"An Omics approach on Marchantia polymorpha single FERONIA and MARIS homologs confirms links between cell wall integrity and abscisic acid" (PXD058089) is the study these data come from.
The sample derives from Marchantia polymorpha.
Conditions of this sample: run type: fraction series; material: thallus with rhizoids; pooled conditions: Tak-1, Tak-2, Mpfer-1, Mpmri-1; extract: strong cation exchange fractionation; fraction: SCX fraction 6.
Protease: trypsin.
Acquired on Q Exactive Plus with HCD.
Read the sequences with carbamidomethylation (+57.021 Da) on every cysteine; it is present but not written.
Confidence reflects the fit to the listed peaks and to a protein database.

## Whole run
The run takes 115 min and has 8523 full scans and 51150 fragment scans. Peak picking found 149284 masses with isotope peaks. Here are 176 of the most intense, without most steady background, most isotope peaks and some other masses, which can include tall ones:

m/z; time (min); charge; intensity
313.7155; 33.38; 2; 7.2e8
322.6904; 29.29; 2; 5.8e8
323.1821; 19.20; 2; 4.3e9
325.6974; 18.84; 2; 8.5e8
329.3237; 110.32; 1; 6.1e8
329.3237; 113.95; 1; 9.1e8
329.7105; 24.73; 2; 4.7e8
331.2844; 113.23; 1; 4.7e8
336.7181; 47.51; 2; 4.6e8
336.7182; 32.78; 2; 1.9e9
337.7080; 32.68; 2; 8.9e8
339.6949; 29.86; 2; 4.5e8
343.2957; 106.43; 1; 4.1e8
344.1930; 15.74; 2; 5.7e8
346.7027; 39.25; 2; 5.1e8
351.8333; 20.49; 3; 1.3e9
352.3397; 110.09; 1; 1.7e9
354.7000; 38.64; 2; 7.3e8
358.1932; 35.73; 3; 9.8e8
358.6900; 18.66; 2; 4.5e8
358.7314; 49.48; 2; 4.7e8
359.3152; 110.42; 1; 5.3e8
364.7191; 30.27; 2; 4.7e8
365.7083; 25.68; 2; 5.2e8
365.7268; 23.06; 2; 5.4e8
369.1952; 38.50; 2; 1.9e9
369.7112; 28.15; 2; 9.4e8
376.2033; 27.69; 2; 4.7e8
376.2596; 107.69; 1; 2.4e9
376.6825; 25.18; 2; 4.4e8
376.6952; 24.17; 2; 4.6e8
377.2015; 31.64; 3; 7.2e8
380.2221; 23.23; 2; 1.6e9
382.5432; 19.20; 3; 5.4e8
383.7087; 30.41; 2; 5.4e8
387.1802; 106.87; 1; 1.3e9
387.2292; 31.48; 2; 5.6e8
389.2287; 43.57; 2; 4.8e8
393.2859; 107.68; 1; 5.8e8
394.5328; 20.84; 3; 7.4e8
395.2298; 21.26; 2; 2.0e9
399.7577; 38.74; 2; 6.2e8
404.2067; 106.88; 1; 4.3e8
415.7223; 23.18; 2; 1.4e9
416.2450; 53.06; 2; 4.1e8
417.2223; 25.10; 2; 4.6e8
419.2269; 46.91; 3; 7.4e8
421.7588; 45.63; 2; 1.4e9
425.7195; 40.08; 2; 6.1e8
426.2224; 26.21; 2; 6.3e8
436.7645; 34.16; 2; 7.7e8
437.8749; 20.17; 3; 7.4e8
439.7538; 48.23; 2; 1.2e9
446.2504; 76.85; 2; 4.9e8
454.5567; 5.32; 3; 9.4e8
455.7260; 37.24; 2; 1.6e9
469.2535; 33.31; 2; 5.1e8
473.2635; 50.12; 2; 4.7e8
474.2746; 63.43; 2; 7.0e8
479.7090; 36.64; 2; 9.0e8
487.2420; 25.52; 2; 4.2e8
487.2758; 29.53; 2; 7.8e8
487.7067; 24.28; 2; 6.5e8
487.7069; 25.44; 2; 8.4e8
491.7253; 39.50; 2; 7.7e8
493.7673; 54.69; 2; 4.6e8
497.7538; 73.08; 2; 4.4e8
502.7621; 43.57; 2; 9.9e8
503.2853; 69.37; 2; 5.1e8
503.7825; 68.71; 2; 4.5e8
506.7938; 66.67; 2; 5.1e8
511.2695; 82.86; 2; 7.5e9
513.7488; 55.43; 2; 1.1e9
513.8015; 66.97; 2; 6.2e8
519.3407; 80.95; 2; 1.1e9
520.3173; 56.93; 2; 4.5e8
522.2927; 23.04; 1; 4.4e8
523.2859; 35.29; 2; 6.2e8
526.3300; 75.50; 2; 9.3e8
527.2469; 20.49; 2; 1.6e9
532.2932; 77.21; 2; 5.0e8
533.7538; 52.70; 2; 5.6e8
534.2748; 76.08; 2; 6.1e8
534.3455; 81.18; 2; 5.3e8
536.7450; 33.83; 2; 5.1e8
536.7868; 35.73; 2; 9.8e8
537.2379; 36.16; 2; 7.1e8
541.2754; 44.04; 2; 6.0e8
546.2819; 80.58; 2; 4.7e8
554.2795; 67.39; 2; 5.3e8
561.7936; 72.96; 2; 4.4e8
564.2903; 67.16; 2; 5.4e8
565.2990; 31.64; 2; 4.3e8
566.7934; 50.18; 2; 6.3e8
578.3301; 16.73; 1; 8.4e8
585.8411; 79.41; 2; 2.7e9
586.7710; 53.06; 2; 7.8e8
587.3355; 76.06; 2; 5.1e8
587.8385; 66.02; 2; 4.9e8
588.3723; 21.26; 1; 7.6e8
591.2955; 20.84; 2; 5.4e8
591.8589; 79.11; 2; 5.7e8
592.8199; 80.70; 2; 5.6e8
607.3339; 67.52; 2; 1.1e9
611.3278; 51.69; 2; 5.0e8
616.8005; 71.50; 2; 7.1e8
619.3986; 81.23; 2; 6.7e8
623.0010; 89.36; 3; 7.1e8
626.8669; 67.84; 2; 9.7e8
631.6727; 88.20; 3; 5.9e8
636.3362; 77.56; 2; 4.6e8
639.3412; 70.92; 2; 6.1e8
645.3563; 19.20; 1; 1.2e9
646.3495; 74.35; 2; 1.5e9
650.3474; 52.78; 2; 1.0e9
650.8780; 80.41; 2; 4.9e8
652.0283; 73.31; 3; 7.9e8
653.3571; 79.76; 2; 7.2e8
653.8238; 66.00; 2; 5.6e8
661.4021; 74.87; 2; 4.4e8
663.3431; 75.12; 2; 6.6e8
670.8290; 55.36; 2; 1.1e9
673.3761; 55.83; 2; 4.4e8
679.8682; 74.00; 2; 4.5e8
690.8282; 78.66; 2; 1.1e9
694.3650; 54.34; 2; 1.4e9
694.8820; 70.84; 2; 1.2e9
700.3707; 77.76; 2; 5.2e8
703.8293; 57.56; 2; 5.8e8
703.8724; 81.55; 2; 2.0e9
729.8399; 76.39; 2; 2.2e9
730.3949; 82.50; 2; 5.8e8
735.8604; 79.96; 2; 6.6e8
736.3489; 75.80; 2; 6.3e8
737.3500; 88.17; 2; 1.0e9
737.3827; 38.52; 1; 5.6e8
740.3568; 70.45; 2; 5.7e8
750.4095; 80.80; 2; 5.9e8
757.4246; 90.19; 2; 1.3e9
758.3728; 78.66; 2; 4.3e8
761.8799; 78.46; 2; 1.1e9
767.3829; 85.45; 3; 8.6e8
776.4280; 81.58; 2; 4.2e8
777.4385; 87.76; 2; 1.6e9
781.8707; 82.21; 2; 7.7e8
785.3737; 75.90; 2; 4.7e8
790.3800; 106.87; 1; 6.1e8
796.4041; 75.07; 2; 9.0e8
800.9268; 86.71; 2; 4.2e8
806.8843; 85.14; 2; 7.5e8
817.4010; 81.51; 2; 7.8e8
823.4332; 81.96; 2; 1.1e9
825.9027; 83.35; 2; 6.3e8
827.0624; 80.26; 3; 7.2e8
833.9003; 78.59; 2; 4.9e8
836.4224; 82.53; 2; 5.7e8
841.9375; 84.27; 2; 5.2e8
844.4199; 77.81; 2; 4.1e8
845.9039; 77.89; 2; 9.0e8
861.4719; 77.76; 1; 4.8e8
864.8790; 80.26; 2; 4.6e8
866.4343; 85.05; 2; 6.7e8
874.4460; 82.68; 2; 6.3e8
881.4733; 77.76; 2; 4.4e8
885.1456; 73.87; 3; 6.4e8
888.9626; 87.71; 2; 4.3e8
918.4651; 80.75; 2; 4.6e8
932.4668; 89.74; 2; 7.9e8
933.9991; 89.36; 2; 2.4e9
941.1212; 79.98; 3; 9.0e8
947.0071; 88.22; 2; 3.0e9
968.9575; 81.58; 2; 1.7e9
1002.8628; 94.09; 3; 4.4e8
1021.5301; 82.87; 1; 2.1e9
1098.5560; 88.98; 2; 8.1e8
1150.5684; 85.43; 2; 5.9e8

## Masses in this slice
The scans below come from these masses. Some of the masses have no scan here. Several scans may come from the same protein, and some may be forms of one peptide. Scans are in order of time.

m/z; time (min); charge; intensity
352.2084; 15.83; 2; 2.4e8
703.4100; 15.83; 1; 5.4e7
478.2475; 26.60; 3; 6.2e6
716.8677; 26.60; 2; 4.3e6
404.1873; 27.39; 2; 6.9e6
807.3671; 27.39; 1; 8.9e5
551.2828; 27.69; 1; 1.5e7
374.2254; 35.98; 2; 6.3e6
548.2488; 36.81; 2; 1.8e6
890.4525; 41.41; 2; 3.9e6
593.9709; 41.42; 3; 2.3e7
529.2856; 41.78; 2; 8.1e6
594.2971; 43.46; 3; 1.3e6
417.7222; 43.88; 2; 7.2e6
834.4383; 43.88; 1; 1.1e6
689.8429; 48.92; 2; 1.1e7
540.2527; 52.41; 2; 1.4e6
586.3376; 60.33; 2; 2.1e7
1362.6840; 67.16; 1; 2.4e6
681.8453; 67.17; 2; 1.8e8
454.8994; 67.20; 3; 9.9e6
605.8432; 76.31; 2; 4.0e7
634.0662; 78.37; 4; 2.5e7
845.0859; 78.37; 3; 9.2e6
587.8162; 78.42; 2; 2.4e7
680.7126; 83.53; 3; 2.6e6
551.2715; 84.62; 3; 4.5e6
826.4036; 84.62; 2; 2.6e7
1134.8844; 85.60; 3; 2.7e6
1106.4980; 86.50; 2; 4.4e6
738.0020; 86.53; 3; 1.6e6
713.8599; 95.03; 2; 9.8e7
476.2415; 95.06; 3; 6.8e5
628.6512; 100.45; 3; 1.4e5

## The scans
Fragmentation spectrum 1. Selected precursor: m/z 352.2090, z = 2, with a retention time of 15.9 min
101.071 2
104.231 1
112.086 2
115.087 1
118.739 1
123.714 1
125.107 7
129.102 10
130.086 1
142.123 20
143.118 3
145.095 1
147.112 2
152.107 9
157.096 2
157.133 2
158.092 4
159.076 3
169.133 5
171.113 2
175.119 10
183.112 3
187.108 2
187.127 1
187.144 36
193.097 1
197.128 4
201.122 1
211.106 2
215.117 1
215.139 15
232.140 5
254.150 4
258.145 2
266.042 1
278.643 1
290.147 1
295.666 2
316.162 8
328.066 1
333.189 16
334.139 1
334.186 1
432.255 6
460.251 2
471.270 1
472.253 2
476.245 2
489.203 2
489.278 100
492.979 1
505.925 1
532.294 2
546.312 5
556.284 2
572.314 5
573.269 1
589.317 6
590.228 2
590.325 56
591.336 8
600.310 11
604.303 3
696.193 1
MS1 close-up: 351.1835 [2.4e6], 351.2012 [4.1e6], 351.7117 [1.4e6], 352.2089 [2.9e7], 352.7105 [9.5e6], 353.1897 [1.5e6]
What it could be:
1. LTGVTGR (almost certain, 99%)
Fragment matches: {"489.278": "y5", "590.325": "y6", "187.144": "a2", "333.189": "y3", "215.139": "b2", "129.102": "int. GV-CO", "175.119": "y1", "316.162": "y3-NH3", "432.255": "y4", "232.140": "y2", "572.314": "y6-H2O", "254.150": "b3-H2O", "158.092": "y1-NH3", "197.128": "b2-H2O", "183.112": "int. VT-H2O", "159.076": "int. TG", "258.145": "int. TGV", "472.253": "y5-NH3", "295.666": "y6^2+", "112.086": "R-NH3 immonium", "157.096": "int. GV", "215.117": "y2-NH3", "471.270": "y5-H2O", "201.122": "int. VT"}

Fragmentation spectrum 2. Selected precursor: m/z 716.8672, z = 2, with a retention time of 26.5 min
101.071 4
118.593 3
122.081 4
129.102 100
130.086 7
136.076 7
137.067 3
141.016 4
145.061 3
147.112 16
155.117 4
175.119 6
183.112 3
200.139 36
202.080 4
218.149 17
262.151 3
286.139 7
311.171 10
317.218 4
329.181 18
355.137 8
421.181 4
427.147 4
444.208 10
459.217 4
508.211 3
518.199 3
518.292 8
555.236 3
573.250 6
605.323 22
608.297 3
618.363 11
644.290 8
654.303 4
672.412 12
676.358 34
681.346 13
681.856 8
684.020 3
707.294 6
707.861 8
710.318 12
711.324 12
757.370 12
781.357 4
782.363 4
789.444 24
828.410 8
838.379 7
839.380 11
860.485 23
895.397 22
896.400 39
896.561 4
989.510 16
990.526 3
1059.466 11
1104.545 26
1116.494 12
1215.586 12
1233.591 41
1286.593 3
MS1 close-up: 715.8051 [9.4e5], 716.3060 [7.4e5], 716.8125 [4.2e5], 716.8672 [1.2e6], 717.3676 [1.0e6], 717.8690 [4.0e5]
What it could be:
1. AKEDEALASSNVAK (almost certain, 99%)
Fragment matches: {"129.102": "y1-H2O", "1233.591": "y12", "200.139": "b2", "676.358": "y7", "1104.545": "y11", "789.444": "y8", "860.485": "y9", "605.323": "y6", "329.181": "b3", "218.149": "y2", "147.112": "y1", "681.346": "y13^2+", "1215.586": "b12", "757.370": "b7", "311.171": "b3-H2O", "444.208": "b4", "644.290": "b6", "707.861": "p-H2O^2+", "518.292": "y5", "828.410": "b8", "130.086": "y1-NH3", "573.250": "b5", "317.218": "y3", "202.080": "int. SN", "555.236": "b5-H2O", "608.297": "b12^2+", "183.112": "b2-NH3"}

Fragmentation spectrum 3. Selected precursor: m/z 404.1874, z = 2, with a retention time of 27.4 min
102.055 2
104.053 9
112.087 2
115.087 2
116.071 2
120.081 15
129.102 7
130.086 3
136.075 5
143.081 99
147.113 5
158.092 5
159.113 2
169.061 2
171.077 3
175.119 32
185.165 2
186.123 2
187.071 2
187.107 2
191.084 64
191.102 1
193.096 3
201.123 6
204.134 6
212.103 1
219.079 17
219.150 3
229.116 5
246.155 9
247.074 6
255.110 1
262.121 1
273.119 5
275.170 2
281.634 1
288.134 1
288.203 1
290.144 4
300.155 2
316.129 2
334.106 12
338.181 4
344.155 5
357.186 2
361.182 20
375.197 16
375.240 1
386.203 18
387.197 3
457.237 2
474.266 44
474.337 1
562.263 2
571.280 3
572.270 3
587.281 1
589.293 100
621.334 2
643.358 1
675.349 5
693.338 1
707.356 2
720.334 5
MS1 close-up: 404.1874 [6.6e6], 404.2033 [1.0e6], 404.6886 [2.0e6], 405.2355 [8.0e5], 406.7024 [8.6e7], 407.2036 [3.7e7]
What it could be:
1. SMDLADR (almost certain, 99%)
Fragment matches: {"589.293": "y5", "191.084": "a2", "474.266": "y4", "175.119": "y1", "361.182": "y3", "219.079": "b2", "334.106": "b3", "104.053": "M immonium", "201.123": "int. DL-CO", "247.074": "int. MD", "344.155": "y3-NH3", "273.119": "y2-NH3", "720.334": "y6", "158.092": "y1-NH3", "229.116": "int. DL", "290.144": "y2", "572.270": "y5-NH3", "571.280": "y5-H2O", "112.087": "R-NH3 immonium", "187.071": "int. AD", "300.155": "int. DLA", "457.237": "y4-NH3"}

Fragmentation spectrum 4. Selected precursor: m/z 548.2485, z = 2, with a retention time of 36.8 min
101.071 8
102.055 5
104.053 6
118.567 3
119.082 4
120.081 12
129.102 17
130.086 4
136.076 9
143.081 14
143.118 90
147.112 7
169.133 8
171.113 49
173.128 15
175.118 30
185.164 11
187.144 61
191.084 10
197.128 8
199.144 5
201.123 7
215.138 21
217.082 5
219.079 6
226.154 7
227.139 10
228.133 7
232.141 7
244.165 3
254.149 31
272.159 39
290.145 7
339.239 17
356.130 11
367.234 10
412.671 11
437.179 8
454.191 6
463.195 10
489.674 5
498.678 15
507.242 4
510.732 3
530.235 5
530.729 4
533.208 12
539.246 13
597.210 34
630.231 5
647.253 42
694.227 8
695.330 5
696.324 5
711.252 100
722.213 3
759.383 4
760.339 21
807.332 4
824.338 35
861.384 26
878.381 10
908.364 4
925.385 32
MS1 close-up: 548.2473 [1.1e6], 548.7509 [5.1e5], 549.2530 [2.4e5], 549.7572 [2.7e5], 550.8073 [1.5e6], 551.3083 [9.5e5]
What it could be:
1. GLTLNCM(+15.99)DR (almost certain, 99%)
Fragment matches: {"711.252": "y5", "143.118": "a2", "187.144": "int. LT-CO", "171.113": "b2", "647.253": "y5-CH4SO", "272.159": "b3", "824.338": "y6", "597.210": "y4", "925.385": "y7", "254.149": "b3-H2O", "175.118": "y1", "861.384": "y7-CH4SO", "760.339": "y6-CH4SO", "215.138": "int. LT", "539.246": "p-H2O^2+", "533.208": "y4-CH4SO", "412.671": "y6^2+", "356.130": "y5^2+", "463.195": "y7^2+", "367.234": "b4-H2O", "437.179": "y3", "694.227": "y5-NH3", "197.128": "int. LT-H2O", "228.133": "int. LN", "290.145": "y2", "454.191": "y7-H2O^2+", "104.053": "M immonium", "908.364": "y7-NH3", "244.165": "a3", "510.732": "y8-H2O^2+"}

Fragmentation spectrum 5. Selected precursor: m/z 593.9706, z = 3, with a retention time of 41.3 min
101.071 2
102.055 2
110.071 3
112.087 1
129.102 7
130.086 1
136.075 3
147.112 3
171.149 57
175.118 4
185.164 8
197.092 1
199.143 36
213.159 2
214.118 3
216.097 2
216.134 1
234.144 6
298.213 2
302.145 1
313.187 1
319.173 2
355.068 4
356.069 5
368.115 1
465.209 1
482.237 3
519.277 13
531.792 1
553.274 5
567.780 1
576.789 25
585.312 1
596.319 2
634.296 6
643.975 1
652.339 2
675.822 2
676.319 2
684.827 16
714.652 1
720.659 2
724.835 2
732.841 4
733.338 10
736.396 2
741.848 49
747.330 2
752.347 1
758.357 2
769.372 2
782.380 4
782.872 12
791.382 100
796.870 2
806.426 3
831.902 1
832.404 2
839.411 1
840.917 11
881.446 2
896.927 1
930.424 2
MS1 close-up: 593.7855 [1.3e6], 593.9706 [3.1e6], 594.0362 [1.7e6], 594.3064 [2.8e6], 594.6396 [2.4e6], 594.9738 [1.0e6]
What it could be:
1. VVVNTDDRTQVAYGSR (almost certain, 99%)
Fragment matches: {"791.382": "y14^2+", "171.149": "a2", "741.848": "y13^2+", "199.143": "b2", "576.789": "y10^2+", "684.827": "y12^2+", "519.277": "y9^2+", "782.872": "y14-NH3^2+", "840.917": "y15^2+", "733.338": "y13-NH3^2+", "553.274": "y5", "732.841": "y13-H2O^2+", "175.118": "y1", "782.380": "y14-H2O^2+", "482.237": "y4", "214.118": "int. VN", "136.075": "Y immonium", "832.404": "y15-NH3^2+", "881.446": "y8", "652.339": "y6", "676.319": "y12-NH3^2+", "298.213": "b3", "319.173": "y3", "216.097": "int. NT", "101.071": "Q immonium", "675.822": "y12-H2O^2+", "302.145": "y3-NH3", "313.187": "int. VVN", "567.780": "y10-H2O^2+", "465.209": "y4-NH3", "112.087": "R-NH3 immonium"}

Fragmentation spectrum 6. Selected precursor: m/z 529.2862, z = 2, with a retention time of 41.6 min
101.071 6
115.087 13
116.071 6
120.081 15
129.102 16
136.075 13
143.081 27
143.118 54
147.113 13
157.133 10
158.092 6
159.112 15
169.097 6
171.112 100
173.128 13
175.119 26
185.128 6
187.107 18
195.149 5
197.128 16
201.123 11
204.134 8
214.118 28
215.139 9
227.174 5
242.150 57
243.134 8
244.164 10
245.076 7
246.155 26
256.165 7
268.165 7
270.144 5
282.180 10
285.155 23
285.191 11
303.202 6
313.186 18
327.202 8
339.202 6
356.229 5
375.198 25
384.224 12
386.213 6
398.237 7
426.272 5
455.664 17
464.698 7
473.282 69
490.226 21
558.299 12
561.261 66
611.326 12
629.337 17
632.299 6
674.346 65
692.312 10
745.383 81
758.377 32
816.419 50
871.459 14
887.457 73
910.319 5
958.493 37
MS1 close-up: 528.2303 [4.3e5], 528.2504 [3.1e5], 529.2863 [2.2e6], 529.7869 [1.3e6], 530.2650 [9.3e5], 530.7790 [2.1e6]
What it could be:
1. VAAAALADEAR (almost certain, 99%)
Fragment matches: {"171.112": "b2", "745.383": "y7", "887.457": "y9", "561.261": "y5", "674.346": "y6", "242.150": "b3", "143.118": "a2", "816.419": "y8", "958.493": "y10", "214.118": "int. AAA", "143.081": "int. AA", "175.119": "y1", "246.155": "y2", "375.198": "y3", "285.155": "int. AAAA", "490.226": "y4", "313.186": "b4", "115.087": "int. AA-CO", "384.224": "b5", "285.191": "a4", "157.133": "int. AL-CO", "327.202": "int. AAAL", "245.076": "int. DE", "256.165": "int. AAL", "185.128": "int. AL", "158.092": "y1-NH3", "356.229": "a5"}

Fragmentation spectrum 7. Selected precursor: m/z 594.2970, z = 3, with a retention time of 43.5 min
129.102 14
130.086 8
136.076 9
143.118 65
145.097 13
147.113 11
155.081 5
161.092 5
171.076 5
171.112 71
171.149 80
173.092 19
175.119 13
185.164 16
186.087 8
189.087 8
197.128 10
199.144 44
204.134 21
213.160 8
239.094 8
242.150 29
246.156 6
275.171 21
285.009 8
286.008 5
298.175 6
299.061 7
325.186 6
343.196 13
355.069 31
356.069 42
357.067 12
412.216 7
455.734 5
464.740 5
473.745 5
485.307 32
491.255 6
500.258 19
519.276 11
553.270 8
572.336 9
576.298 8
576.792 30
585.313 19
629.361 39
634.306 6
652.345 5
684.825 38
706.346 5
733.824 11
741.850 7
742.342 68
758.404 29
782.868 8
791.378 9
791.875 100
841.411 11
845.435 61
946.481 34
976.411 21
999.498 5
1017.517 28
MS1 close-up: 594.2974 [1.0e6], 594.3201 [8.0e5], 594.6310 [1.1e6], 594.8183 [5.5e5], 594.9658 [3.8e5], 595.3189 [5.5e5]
Compared with scan 5, the neutral mass is about 0.98 Da heavier. Recurring here: that scan's b2, y1, y5, y6, y9^2+, y10^2+ and y12^2+. Moved by the same mass, divided by the ion's charge: scan 5's y13^2+ to 742.342, y14^2+ to 791.875, y15^2+ to 841.411.
What it could be:
1. VVVN(+0.98)TDDRTQVAYGSR (almost certain, 99%)
Fragment matches: {"791.875": "y14^2+", "171.149": "a2", "742.342": "y13^2+", "199.144": "b2", "684.825": "y12^2+", "576.792": "y10^2+", "175.119": "y1", "519.276": "y9^2+", "841.411": "y15^2+", "733.824": "y13-NH3^2+", "136.076": "Y immonium", "553.270": "y5", "782.868": "y14-H2O^2+", "634.306": "y11^2+", "652.345": "y6"}

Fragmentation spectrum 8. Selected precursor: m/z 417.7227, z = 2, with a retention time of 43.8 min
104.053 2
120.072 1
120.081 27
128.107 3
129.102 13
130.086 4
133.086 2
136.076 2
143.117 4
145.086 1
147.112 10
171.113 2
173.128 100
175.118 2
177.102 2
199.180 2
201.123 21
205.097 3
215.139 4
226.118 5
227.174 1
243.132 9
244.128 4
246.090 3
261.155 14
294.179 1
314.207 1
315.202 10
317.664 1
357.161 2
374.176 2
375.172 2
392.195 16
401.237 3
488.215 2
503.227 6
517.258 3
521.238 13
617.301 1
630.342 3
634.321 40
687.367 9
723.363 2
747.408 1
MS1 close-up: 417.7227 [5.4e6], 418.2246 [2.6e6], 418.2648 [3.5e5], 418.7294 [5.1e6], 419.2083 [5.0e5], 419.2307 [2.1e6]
What it could be:
1. SLLEMNK (almost certain, 99%)
Fragment matches: {"173.128": "a2", "634.321": "y5", "201.123": "b2", "392.195": "y3", "261.155": "y2", "129.102": "y1-H2O", "521.238": "y4", "147.112": "y1", "243.132": "int. LE", "503.227": "y4-H2O", "244.128": "y2-NH3", "130.086": "y1-NH3", "215.139": "int. LE-CO", "246.090": "int. MN", "199.180": "int. LL-CO", "375.172": "y3-NH3", "374.176": "int. LEM", "488.215": "int. LEMN", "104.053": "M immonium", "317.664": "y5^2+", "617.301": "y5-NH3", "314.207": "b3", "227.174": "int. LL", "747.408": "y6"}

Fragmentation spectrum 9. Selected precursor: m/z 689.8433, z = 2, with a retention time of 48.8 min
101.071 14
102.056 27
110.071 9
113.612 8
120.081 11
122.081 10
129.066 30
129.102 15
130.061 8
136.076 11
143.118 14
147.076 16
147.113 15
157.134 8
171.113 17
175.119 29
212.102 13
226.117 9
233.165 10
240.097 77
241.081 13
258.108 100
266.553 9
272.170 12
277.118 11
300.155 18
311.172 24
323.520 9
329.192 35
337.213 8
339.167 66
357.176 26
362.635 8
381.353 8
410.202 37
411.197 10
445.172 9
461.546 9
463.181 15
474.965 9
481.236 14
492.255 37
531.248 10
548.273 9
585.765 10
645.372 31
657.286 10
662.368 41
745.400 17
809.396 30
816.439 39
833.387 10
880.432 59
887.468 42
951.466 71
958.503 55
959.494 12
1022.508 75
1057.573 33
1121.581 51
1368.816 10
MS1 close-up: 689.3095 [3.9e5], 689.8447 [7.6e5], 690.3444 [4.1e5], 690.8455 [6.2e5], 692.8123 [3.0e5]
What it could be:
1. EQVAAAM(+15.99)GIYGPR (almost certain, 99%)
Fragment matches: {"258.108": "b2", "240.097": "b2-H2O", "1022.508": "y10", "951.466": "y9", "339.167": "b3-H2O", "880.432": "y8", "958.503": "y10-CH4SO", "1121.581": "y11", "887.468": "y9-CH4SO", "662.368": "y6", "816.439": "y8-CH4SO", "492.255": "y4", "410.202": "b4-H2O", "329.192": "y3", "1057.573": "y11-CH4SO", "809.396": "y7", "175.119": "y1", "102.056": "a1", "357.176": "b3", "171.113": "int. VA", "745.400": "y7-CH4SO", "143.118": "int. VA-CO", "101.071": "Q immonium", "481.236": "b5-H2O", "241.081": "b2-NH3", "272.170": "y2", "136.076": "Y immonium"}

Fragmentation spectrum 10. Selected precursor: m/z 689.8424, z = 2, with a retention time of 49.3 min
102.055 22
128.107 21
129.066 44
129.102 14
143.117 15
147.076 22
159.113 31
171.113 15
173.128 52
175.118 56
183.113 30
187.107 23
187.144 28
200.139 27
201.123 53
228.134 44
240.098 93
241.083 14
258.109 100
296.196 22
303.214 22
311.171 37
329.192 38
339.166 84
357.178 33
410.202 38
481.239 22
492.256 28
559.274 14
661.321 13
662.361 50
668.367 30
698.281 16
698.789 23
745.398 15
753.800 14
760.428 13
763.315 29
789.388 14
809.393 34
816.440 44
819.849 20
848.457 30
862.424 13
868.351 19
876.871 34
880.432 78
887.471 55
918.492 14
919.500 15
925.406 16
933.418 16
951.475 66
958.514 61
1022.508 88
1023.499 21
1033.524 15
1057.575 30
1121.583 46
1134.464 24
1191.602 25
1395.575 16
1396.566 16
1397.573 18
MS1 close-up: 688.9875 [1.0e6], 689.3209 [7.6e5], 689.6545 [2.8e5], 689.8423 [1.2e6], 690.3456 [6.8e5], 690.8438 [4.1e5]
The same precursor as scan 9. Shared peaks include scan 9's y3, y4, y6, y7, y8, y9, y10 and y11.
What it could be:
1. EQVAAAM(+15.99)GIYGPR (almost certain, 99%)
Fragment matches: {"258.109": "b2", "240.098": "b2-H2O", "1022.508": "y10", "339.166": "b3-H2O", "880.432": "y8", "951.475": "y9", "958.514": "y10-CH4SO", "175.118": "y1", "887.471": "y9-CH4SO", "662.361": "y6", "1121.583": "y11", "228.134": "int. QV", "816.440": "y8-CH4SO", "410.202": "b4-H2O", "329.192": "y3", "809.393": "y7", "357.178": "b3", "1057.575": "y11-CH4SO", "492.256": "y4", "200.139": "int. QV-CO", "102.055": "a1", "481.239": "b5-H2O", "143.117": "int. VA-CO", "171.113": "int. VA", "745.398": "y7-CH4SO", "241.083": "b2-NH3"}

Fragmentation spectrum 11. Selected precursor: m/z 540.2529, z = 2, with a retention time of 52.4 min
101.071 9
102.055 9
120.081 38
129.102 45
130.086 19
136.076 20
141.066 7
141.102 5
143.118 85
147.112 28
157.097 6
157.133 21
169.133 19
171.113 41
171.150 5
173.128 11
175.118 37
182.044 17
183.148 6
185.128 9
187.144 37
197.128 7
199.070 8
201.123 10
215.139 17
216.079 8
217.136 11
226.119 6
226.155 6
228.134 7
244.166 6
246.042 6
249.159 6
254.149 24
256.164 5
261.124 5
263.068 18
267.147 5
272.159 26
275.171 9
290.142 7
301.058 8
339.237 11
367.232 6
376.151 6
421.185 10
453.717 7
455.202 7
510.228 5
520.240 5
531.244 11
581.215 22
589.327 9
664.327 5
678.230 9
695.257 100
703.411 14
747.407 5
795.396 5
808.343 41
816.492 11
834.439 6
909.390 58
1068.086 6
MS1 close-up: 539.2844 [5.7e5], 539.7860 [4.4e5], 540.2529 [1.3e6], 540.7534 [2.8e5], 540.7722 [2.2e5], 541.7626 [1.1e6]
Relative to scan 4, this peptide measures about 15.99 Da lighter. The peaks in common include scan 4's b2, b3, y1 and y2. Moved by the same mass: scan 4's y3 to 421.185, y4 to 581.215, y5 to 695.257, y6 to 808.343, y7 to 909.390.
What it could be:
1. GLTLNCMDR (almost certain, 99%)
Fragment matches: {"695.257": "y5", "143.118": "a2", "909.390": "y7", "808.343": "y6", "171.113": "b2", "175.118": "y1", "187.144": "int. LT-CO", "272.159": "b3", "254.149": "b3-H2O", "581.215": "y4", "215.139": "int. LT", "531.244": "p-H2O^2+", "421.185": "y3", "678.230": "y5-NH3", "197.128": "int. LT-H2O", "290.142": "y2", "455.202": "y7^2+", "228.134": "int. LN", "244.166": "a3", "367.232": "b4-H2O"}

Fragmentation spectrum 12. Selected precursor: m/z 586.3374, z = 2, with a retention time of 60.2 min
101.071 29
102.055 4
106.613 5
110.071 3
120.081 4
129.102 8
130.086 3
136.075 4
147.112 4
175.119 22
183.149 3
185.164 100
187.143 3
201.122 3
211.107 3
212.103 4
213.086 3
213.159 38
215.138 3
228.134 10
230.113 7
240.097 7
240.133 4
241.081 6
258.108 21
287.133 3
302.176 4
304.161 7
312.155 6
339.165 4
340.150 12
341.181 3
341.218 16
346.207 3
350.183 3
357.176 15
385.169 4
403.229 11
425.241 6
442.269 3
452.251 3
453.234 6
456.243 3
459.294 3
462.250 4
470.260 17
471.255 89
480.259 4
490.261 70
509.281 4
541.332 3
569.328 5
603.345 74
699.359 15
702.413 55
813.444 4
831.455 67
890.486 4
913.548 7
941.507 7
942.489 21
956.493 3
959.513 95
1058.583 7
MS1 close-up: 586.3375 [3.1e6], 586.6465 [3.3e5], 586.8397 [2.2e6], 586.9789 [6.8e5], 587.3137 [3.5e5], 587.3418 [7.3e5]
What it could be:
1. LVQEVISVER (almost certain, 99%)
Fragment matches: {"185.164": "a2", "959.513": "y8", "471.255": "y8-H2O^2+", "603.345": "y5", "490.261": "y4", "831.455": "y7", "702.413": "y6", "213.159": "b2", "101.071": "Q immonium", "175.119": "y1", "942.489": "y8-NH3", "258.108": "int. QE", "470.260": "b4", "341.218": "b3", "357.176": "int. VQE", "403.229": "y3", "228.134": "int. VQ", "240.097": "int. QE-H2O", "230.113": "int. QE-CO", "941.507": "y8-H2O", "1058.583": "y9", "304.161": "y2", "453.234": "b4-NH3", "569.328": "b5", "480.259": "y8^2+", "339.165": "int. VQE-H2O", "102.055": "E immonium", "813.444": "y7-H2O", "302.176": "y5^2+", "287.133": "y2-NH3", "201.122": "int. IS", "452.251": "b4-H2O", "541.332": "a5", "456.243": "int. VQEV"}

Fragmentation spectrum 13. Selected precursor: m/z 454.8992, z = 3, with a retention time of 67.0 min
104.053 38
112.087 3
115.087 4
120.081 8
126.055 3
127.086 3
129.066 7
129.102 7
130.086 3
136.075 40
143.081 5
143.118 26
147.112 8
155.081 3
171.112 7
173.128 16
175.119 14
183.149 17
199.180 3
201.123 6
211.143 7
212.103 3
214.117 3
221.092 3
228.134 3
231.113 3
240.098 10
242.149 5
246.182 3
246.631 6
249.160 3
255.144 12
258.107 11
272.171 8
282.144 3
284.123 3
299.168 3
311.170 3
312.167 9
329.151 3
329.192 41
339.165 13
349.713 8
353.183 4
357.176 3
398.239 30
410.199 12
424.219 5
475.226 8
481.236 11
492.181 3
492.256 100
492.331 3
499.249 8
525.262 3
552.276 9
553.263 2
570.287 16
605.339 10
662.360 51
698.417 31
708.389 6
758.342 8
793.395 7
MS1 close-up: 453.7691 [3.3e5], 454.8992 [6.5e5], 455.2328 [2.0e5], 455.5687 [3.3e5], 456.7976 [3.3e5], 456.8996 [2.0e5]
Against scan 10, this peptide measures about 15.99 Da lighter. Recurring here: that scan's b2, b3, y1, y3, y4 and y6. Moved by the same mass: scan 10's y7 to 793.395.
What it could be:
1. EQVAAAMGIYGPR (almost certain, 99%)
Fragment matches: {"492.256": "y4", "662.360": "y6", "329.192": "y3", "136.075": "Y immonium", "104.053": "M immonium", "143.118": "int. VA-CO", "570.287": "b6", "175.119": "y1", "339.165": "b3-H2O", "410.199": "b4-H2O", "255.144": "y2-NH3", "481.236": "b5-H2O", "258.107": "b2", "605.339": "y5", "240.098": "b2-H2O", "312.167": "y3-NH3", "552.276": "b6-H2O", "475.226": "y4-NH3", "272.171": "y2", "758.342": "b8", "499.249": "b5", "793.395": "y7", "171.112": "int. VA", "246.631": "y4^2+", "242.149": "int. VAA", "143.081": "int. AA", "115.087": "int. AA-CO", "155.081": "int. GP", "357.176": "b3", "127.086": "int. GP-CO", "299.168": "int. QVA", "112.087": "R-NH3 immonium", "228.134": "int. QV", "221.092": "int. YG", "214.117": "int. AAA", "553.263": "b6-NH3"}

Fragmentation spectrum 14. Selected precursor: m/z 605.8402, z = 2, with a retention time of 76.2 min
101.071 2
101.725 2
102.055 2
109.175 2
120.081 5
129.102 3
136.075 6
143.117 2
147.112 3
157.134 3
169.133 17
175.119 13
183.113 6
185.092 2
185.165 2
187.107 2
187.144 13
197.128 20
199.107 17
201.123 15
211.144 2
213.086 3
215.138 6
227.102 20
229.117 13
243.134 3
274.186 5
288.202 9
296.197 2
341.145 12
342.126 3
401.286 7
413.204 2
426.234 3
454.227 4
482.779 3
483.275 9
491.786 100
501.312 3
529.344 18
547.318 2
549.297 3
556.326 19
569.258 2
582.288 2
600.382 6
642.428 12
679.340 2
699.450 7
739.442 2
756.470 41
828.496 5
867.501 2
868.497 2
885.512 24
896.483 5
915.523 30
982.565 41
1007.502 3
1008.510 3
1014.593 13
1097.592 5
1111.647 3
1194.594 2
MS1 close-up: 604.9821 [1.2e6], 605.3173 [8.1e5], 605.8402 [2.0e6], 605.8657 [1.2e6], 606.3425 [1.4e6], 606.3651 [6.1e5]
What it could be:
1. IDPENIQILR (highly likely, 90%)
Fragment matches: {"491.786": "y8^2+", "982.565": "y8", "756.470": "y6", "885.512": "y7", "227.102": "int. PE", "529.344": "y4", "199.107": "int. PE-CO", "201.123": "a2", "175.119": "y1", "229.117": "b2", "642.428": "y5", "341.145": "int. PEN", "483.275": "y8-NH3^2+", "288.202": "y2", "401.286": "y3", "1097.592": "y9", "454.227": "int. PENI", "482.779": "y8-H2O^2+", "549.297": "y9^2+", "342.126": "int. DPE", "213.086": "int. DP", "185.092": "int. DP-CO", "102.055": "E immonium", "582.288": "int. PENIQ", "569.258": "b5", "739.442": "y6-NH3", "867.501": "y7-H2O", "101.071": "Q immonium"}

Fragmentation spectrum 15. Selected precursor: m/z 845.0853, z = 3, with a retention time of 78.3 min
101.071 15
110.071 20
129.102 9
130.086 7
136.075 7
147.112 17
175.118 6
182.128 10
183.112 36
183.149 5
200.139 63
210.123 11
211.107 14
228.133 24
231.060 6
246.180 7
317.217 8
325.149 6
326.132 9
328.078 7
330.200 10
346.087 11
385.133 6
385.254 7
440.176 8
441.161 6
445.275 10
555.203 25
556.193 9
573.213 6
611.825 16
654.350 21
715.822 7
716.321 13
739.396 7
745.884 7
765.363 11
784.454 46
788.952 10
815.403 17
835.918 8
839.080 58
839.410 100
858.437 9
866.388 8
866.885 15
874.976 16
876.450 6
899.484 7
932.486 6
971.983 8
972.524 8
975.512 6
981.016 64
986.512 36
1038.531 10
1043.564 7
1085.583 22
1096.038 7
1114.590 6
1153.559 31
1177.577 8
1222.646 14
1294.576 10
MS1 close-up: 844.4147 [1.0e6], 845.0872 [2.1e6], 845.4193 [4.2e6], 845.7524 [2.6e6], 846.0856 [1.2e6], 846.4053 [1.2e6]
What it could be:
1. QVDDDPDGDKLLHVSDPLEQAVK (almost certain, 99%)
Fragment matches: {"839.410": "p-NH3^3+", "981.016": "y18^2+", "200.139": "a2", "839.080": "p-H2O^3+", "784.454": "y7", "986.512": "y9", "1153.559": "y21^2+", "555.203": "b5-H2O", "228.133": "b2", "1085.583": "y10", "110.071": "H immonium", "147.112": "y1", "874.976": "y16^2+", "611.825": "y11^2+", "866.885": "b16-NH3^2+", "101.071": "a1", "211.107": "b2-NH3", "1222.646": "y11", "716.321": "b13-NH3^2+", "765.363": "b14-H2O^2+", "346.087": "int. DDD", "210.123": "b2-H2O", "1038.531": "y19^2+", "1294.576": "b12-NH3", "445.275": "y4", "788.952": "y14^2+", "129.102": "y1-H2O", "556.193": "b5-NH3", "326.132": "b3-NH3", "866.388": "b16-H2O^2+", "317.217": "y3", "440.176": "b4-H2O", "899.484": "y8", "715.822": "b13-H2O^2+", "1096.038": "y20^2+", "130.086": "y1-NH3", "246.180": "y2", "385.133": "int. DPDG", "231.060": "int. DD", "932.486": "y17^2+", "325.149": "b3-H2O", "441.161": "b4-NH3", "573.213": "b5"}

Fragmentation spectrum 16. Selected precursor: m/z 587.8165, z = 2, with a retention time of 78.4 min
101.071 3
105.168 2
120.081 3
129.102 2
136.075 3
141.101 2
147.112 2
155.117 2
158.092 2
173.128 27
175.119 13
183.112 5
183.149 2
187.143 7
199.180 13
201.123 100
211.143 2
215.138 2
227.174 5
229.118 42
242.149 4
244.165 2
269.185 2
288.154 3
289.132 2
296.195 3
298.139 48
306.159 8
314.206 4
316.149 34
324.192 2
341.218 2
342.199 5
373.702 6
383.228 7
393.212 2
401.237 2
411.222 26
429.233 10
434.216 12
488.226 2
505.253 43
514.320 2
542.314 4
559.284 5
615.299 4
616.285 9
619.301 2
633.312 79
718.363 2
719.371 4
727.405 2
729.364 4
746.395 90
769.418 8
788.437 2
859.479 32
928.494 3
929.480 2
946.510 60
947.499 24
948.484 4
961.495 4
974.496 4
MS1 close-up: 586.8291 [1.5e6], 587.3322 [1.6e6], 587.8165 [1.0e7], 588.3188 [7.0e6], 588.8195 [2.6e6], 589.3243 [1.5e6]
What it could be:
1. DLSLLQAQMR (almost certain, 99%)
Fragment matches: {"201.123": "a2", "746.395": "y6", "633.312": "y5", "946.510": "y8", "298.139": "b3-H2O", "505.253": "y4", "229.118": "b2", "316.149": "b3", "859.479": "y7", "411.222": "b4-H2O", "175.119": "y1", "199.180": "int. LL-CO", "434.216": "y3", "429.233": "b4", "616.285": "y5-NH3", "306.159": "y2", "373.702": "y6^2+", "227.174": "int. LL", "242.149": "int. LQ", "314.206": "int. LSL", "542.314": "b5", "729.364": "y6-NH3", "296.195": "int. LSL-H2O", "288.154": "a3", "928.494": "y8-H2O", "101.071": "Q immonium", "929.480": "y8-NH3", "401.237": "a4", "514.320": "a5", "488.226": "y4-NH3", "289.132": "y2-NH3", "158.092": "y1-NH3"}

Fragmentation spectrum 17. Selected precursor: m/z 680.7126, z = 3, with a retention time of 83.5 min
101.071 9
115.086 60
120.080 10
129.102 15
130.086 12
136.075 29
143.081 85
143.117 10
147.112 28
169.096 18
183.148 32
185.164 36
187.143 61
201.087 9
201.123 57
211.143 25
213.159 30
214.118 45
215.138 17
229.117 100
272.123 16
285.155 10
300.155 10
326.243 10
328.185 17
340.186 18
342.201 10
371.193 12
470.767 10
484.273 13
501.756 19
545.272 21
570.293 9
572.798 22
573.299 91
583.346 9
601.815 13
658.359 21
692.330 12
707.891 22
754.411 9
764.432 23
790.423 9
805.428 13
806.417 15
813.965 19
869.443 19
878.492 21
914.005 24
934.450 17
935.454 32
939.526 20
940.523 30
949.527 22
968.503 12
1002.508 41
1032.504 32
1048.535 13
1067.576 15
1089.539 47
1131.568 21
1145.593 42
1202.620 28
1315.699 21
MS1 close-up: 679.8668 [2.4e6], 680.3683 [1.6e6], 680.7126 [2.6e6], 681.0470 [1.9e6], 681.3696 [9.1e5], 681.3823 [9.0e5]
What it could be:
1. AAAAEVLVLLSPDSKEEAVK (almost certain, 99%)
Fragment matches: {"143.081": "b2", "115.086": "a2", "1089.539": "y10", "214.118": "b3", "1002.508": "y9", "940.523": "y18-H2O^2+", "1202.620": "y11", "147.112": "y1", "914.005": "y17^2+", "764.432": "y14^2+", "707.891": "y13^2+", "949.527": "y18^2+", "878.492": "y16^2+", "545.272": "y10^2+", "1315.699": "y12", "658.359": "y12^2+", "813.965": "y15^2+", "501.756": "y9^2+", "272.123": "int. AAE", "129.102": "y1-H2O", "601.815": "y11^2+", "130.086": "y1-NH3", "371.193": "int. AAEV", "326.243": "int. LVL", "300.155": "int. AEV", "342.201": "int. EVL", "285.155": "b4", "790.423": "y7"}
Likely also present: VEVYDAIM(+15.99)YLK (2+, m/z 680.35): b2 229.117, b3 328.185, y4 570.293, y6 754.411, y7 869.443, y8 1032.504, y9 1131.568

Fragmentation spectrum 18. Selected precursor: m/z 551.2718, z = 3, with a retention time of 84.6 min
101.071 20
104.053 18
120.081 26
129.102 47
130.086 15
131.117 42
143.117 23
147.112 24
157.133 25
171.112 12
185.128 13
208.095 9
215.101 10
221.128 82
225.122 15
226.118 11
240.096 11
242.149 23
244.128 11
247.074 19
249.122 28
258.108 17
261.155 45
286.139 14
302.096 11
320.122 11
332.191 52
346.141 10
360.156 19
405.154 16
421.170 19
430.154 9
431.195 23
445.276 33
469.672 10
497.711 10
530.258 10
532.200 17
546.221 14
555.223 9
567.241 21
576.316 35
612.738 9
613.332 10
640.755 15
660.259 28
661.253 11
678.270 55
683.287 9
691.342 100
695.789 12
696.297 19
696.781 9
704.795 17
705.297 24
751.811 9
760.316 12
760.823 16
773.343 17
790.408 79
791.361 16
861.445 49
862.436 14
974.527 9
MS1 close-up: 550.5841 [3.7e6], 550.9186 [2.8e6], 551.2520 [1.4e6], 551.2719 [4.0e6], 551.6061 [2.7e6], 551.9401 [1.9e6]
What it could be:
1. TFGDEQLAVDMLANK (almost certain, 99%)
Fragment matches: {"691.342": "y6", "221.128": "a2", "790.408": "y7", "678.270": "b6", "332.191": "y3", "861.445": "y8", "129.102": "y1-H2O", "261.155": "y2", "576.316": "y5", "445.276": "y4", "249.122": "b2", "660.259": "b6-H2O", "120.081": "F immonium", "157.133": "int. LA-CO", "147.112": "y1", "242.149": "int. QL", "431.195": "int. DMLA", "143.117": "int. AV-CO", "101.071": "Q immonium", "360.156": "int. DML", "247.074": "int. DM", "421.170": "b4", "104.053": "M immonium", "532.200": "b5-H2O", "773.343": "b7-H2O", "258.108": "int. EQ", "791.361": "b7", "130.086": "y1-NH3", "286.139": "int. AVD", "185.128": "int. LA", "171.112": "int. AV", "240.096": "int. EQ-H2O", "302.096": "int. GDE", "244.128": "y2-NH3", "320.122": "int. FGD", "346.141": "int. VDM", "215.101": "int. VD", "430.154": "int. GDEQ", "974.527": "y9"}

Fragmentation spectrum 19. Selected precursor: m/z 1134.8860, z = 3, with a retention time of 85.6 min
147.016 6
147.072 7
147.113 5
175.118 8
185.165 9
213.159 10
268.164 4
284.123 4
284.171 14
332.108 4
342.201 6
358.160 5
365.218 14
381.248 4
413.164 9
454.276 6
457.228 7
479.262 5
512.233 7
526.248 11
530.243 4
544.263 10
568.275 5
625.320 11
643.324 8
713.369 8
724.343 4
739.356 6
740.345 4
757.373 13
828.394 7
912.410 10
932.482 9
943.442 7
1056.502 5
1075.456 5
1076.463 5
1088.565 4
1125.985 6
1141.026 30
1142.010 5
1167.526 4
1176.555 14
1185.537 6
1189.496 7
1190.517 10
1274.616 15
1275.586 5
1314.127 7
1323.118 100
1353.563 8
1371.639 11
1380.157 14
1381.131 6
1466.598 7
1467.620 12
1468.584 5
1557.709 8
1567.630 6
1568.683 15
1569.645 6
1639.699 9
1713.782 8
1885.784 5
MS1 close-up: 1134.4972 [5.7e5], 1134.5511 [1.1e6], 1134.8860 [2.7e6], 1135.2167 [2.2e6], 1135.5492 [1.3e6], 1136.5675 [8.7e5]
What it could be:
1. VIEDSVNPPVAPGGAIGDGVGEWELDDCVAVHK as its M+1 isotope (almost certain, 99%)
Fragment matches: {"1323.118": "y26^2+", "1141.026": "y22^2+", "1274.616": "y25^2+", "1176.555": "y23^2+", "1380.157": "y27^2+", "365.218": "int. PPVA", "284.171": "y2", "757.373": "b7", "526.248": "b5-H2O", "1371.639": "y11", "625.320": "b6-H2O", "213.159": "b2", "544.263": "b5", "185.165": "a2", "1713.782": "y15", "1557.709": "y13", "713.369": "y6", "643.324": "b6", "943.442": "y8", "1314.127": "y26-H2O^2+", "457.228": "b4", "828.394": "y7", "1185.537": "y10", "342.201": "b3", "739.356": "b7-H2O", "454.276": "y4", "1056.502": "y9", "479.262": "int. PVAPGG", "358.160": "int. IED", "147.113": "y1", "268.164": "int. PVA", "1167.526": "y10-H2O", "740.345": "b7-NH3", "332.108": "int. EDS"}

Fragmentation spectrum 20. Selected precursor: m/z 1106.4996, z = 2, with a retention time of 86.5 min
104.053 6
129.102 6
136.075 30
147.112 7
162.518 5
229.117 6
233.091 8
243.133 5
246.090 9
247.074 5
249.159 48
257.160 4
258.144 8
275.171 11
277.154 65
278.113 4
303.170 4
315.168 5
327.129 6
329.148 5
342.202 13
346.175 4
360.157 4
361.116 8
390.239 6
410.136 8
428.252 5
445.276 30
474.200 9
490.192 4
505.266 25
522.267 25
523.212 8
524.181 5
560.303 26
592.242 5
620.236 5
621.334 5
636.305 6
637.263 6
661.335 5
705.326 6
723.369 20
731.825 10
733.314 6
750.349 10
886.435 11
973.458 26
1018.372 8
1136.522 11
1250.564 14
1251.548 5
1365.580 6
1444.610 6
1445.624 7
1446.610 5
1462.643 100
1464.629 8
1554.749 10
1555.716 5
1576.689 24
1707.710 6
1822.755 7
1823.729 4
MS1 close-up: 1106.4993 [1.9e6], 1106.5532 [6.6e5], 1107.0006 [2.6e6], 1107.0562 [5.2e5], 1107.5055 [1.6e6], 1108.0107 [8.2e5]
What it could be:
1. YLLDMNPDNYSYYDGLQK (almost certain, 99%)
Fragment matches: {"1462.643": "y12", "277.154": "b2", "249.159": "a2", "445.276": "y4", "136.075": "Y immonium", "973.458": "y8", "560.303": "y5", "505.266": "b4", "1576.689": "y13", "723.369": "y6", "1250.564": "y10", "342.202": "int. LLD", "275.171": "y2", "1136.522": "y9", "886.435": "y7", "750.349": "b6", "731.825": "y12^2+", "474.200": "int. LDMN", "246.090": "int. MN", "361.116": "int. DMN", "258.144": "y2-NH3", "147.112": "y1", "1822.755": "y15", "1445.624": "y12-NH3", "390.239": "b3", "733.314": "b6-NH3", "1707.710": "y14", "104.053": "M immonium", "327.129": "int. NPD", "636.305": "b5", "129.102": "y1-H2O", "229.117": "int. LD", "1365.580": "y11", "247.074": "int. DM", "428.252": "y4-NH3", "257.160": "y2-H2O", "490.192": "int. PDNY", "360.157": "int. LDM", "278.113": "int. NY"}

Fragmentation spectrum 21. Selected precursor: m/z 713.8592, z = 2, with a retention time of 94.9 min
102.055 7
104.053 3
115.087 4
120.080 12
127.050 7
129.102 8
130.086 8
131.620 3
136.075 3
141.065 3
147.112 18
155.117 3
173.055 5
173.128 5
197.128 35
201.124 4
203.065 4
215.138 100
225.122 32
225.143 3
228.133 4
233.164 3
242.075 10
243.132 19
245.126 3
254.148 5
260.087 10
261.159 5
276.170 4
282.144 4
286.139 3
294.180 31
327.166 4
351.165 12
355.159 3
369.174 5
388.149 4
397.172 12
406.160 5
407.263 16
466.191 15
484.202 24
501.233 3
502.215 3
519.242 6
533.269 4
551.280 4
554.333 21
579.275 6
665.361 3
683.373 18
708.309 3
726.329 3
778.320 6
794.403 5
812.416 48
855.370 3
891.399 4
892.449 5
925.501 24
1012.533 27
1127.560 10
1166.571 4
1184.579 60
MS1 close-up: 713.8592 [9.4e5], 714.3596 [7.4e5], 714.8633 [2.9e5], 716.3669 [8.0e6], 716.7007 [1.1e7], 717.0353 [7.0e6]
What it could be:
1. ELGDSLEEFLFK (almost certain, 99%)
Fragment matches: {"215.138": "a2", "1184.579": "y10", "812.416": "y6", "225.122": "b2-H2O", "294.180": "y2", "1012.533": "y8", "484.202": "b5-H2O", "925.501": "y7", "554.333": "y4", "243.132": "b2", "683.373": "y5", "147.112": "y1", "407.263": "y3", "397.172": "b4-H2O", "120.080": "F immonium", "260.087": "int. GDS", "1127.560": "y9", "242.075": "int. GDS-H2O", "129.102": "y1-H2O", "130.086": "y1-NH3", "102.055": "a1", "519.242": "int. LEEF", "261.159": "int. FL", "173.128": "int. SL-CO", "173.055": "int. GD", "406.160": "int. EEF", "794.403": "y6-H2O", "282.144": "b3-H2O", "1166.571": "y10-H2O", "276.170": "y2-H2O", "203.065": "int. DS", "388.149": "int. EEF-H2O", "201.124": "int. SL", "726.329": "b7-H2O", "502.215": "b5", "665.361": "y5-H2O", "855.370": "b8-H2O", "233.164": "int. FL-CO", "286.139": "int. LGD"}

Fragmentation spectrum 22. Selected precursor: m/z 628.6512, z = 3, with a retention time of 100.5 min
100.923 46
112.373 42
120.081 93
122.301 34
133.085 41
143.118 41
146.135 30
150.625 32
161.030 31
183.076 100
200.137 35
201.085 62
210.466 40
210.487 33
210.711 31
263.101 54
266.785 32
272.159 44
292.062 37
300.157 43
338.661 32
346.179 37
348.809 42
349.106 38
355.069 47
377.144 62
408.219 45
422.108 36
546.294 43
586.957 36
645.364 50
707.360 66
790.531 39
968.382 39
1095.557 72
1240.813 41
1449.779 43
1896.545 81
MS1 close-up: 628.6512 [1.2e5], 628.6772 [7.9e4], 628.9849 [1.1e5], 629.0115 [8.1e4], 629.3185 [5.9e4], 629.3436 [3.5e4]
What it could be: no peptide assigned

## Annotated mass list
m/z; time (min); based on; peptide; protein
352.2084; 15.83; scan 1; LTGVTGR; Sedoheptulose-1,7-bisphosphatase, chloroplastic (A0A176VK27)
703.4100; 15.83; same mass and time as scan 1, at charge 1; LTGVTGR; Sedoheptulose-1,7-bisphosphatase, chloroplastic (A0A176VK27)
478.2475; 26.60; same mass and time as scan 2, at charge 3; AKEDEALASSNVAK; Uncharacterized protein (A0A176WGR3)
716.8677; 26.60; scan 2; AKEDEALASSNVAK; Uncharacterized protein (A0A176WGR3)
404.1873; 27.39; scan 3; SMDLADR; Uncharacterized protein (A0A176WGR3)
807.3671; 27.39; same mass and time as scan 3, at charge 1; SMDLADR; Uncharacterized protein (A0A176WGR3)
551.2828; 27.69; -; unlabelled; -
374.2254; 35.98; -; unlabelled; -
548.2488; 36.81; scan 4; GLTLNCM(+15.99)DR; Uncharacterized protein (A0A176WGR3)
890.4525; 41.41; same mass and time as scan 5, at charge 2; VVVNTDDRTQVAYGSR; Sedoheptulose-1,7-bisphosphatase, chloroplastic (A0A176VK27)
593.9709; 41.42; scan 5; VVVNTDDRTQVAYGSR; Sedoheptulose-1,7-bisphosphatase, chloroplastic (A0A176VK27)
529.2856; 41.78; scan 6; VAAAALADEAR; Uncharacterized protein (A0A176WGR3)
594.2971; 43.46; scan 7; VVVN(+0.98)TDDRTQVAYGSR; Sedoheptulose-1,7-bisphosphatase, chloroplastic (A0A176VK27)
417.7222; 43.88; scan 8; SLLEMNK; Uncharacterized protein (A0A176WGR3)
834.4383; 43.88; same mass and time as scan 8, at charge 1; SLLEMNK; Uncharacterized protein (A0A176WGR3)
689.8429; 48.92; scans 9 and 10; EQVAAAM(+15.99)GIYGPR; Sedoheptulose-1,7-bisphosphatase, chloroplastic (A0A176VK27)
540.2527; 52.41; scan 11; GLTLNCMDR; Uncharacterized protein (A0A176WGR3)
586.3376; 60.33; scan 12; LVQEVISVER; Uncharacterized protein (A0A176WGR3)
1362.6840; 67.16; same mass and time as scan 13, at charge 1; EQVAAAMGIYGPR; Sedoheptulose-1,7-bisphosphatase, chloroplastic (A0A176VK27)
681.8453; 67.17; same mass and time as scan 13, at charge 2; EQVAAAMGIYGPR; Sedoheptulose-1,7-bisphosphatase, chloroplastic (A0A176VK27)
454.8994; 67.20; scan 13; EQVAAAMGIYGPR; Sedoheptulose-1,7-bisphosphatase, chloroplastic (A0A176VK27)
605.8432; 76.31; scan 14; IDPENIQILR; Uncharacterized protein (A0A176WGR3)
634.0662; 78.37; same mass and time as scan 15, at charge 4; QVDDDPDGDKLLHVSDPLEQAVK; Uncharacterized protein (A0A176WGR3)
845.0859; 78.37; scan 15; QVDDDPDGDKLLHVSDPLEQAVK; Uncharacterized protein (A0A176WGR3)
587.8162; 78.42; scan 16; DLSLLQAQMR; Uncharacterized protein (A0A176WGR3)
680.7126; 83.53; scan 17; AAAAEVLVLLSPDSKEEAVK; Uncharacterized protein (A0A176WGR3)
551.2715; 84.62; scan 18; TFGDEQLAVDMLANK; Sedoheptulose-1,7-bisphosphatase, chloroplastic (A0A176VK27)
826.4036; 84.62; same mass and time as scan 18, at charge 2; TFGDEQLAVDMLANK; Sedoheptulose-1,7-bisphosphatase, chloroplastic (A0A176VK27)
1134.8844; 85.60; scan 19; VIEDSVNPPVAPGGAIGDGVGEWELDDCVAVHK as its M+1 isotope; Uncharacterized protein (A0A176WGR3)
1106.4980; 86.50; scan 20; YLLDMNPDNYSYYDGLQK; Uncharacterized protein (A0A176WGR3)
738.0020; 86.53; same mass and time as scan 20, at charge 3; YLLDMNPDNYSYYDGLQK; Uncharacterized protein (A0A176WGR3)
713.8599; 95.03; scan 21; ELGDSLEEFLFK; Sedoheptulose-1,7-bisphosphatase, chloroplastic (A0A176VK27)
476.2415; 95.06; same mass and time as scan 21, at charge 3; ELGDSLEEFLFK; Sedoheptulose-1,7-bisphosphatase, chloroplastic (A0A176VK27)
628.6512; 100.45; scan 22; unlabelled; -

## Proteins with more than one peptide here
- Scans 1, 5, 7, 9, 10, 13, 18 and 21: 5 peptides of Sedoheptulose-1,7-bisphosphatase, chloroplastic (AXG93_868s1570, A0A176VK27). These scans cover residues 79-90, 128-142, 207-226 and 357-372 of its 396 residues.
- Scans 2, 3, 4, 6, 8, 11, 12, 14, 15, 16, 17, 19 and 20: 12 peptides of Uncharacterized protein (AXG93_1865s1270, A0A176WGR3). These scans cover residues 109-117, 165-184, 315-332, 499-516, 687-700, 711-733, 806-815, 825-831 and 845-897 of its 952 residues.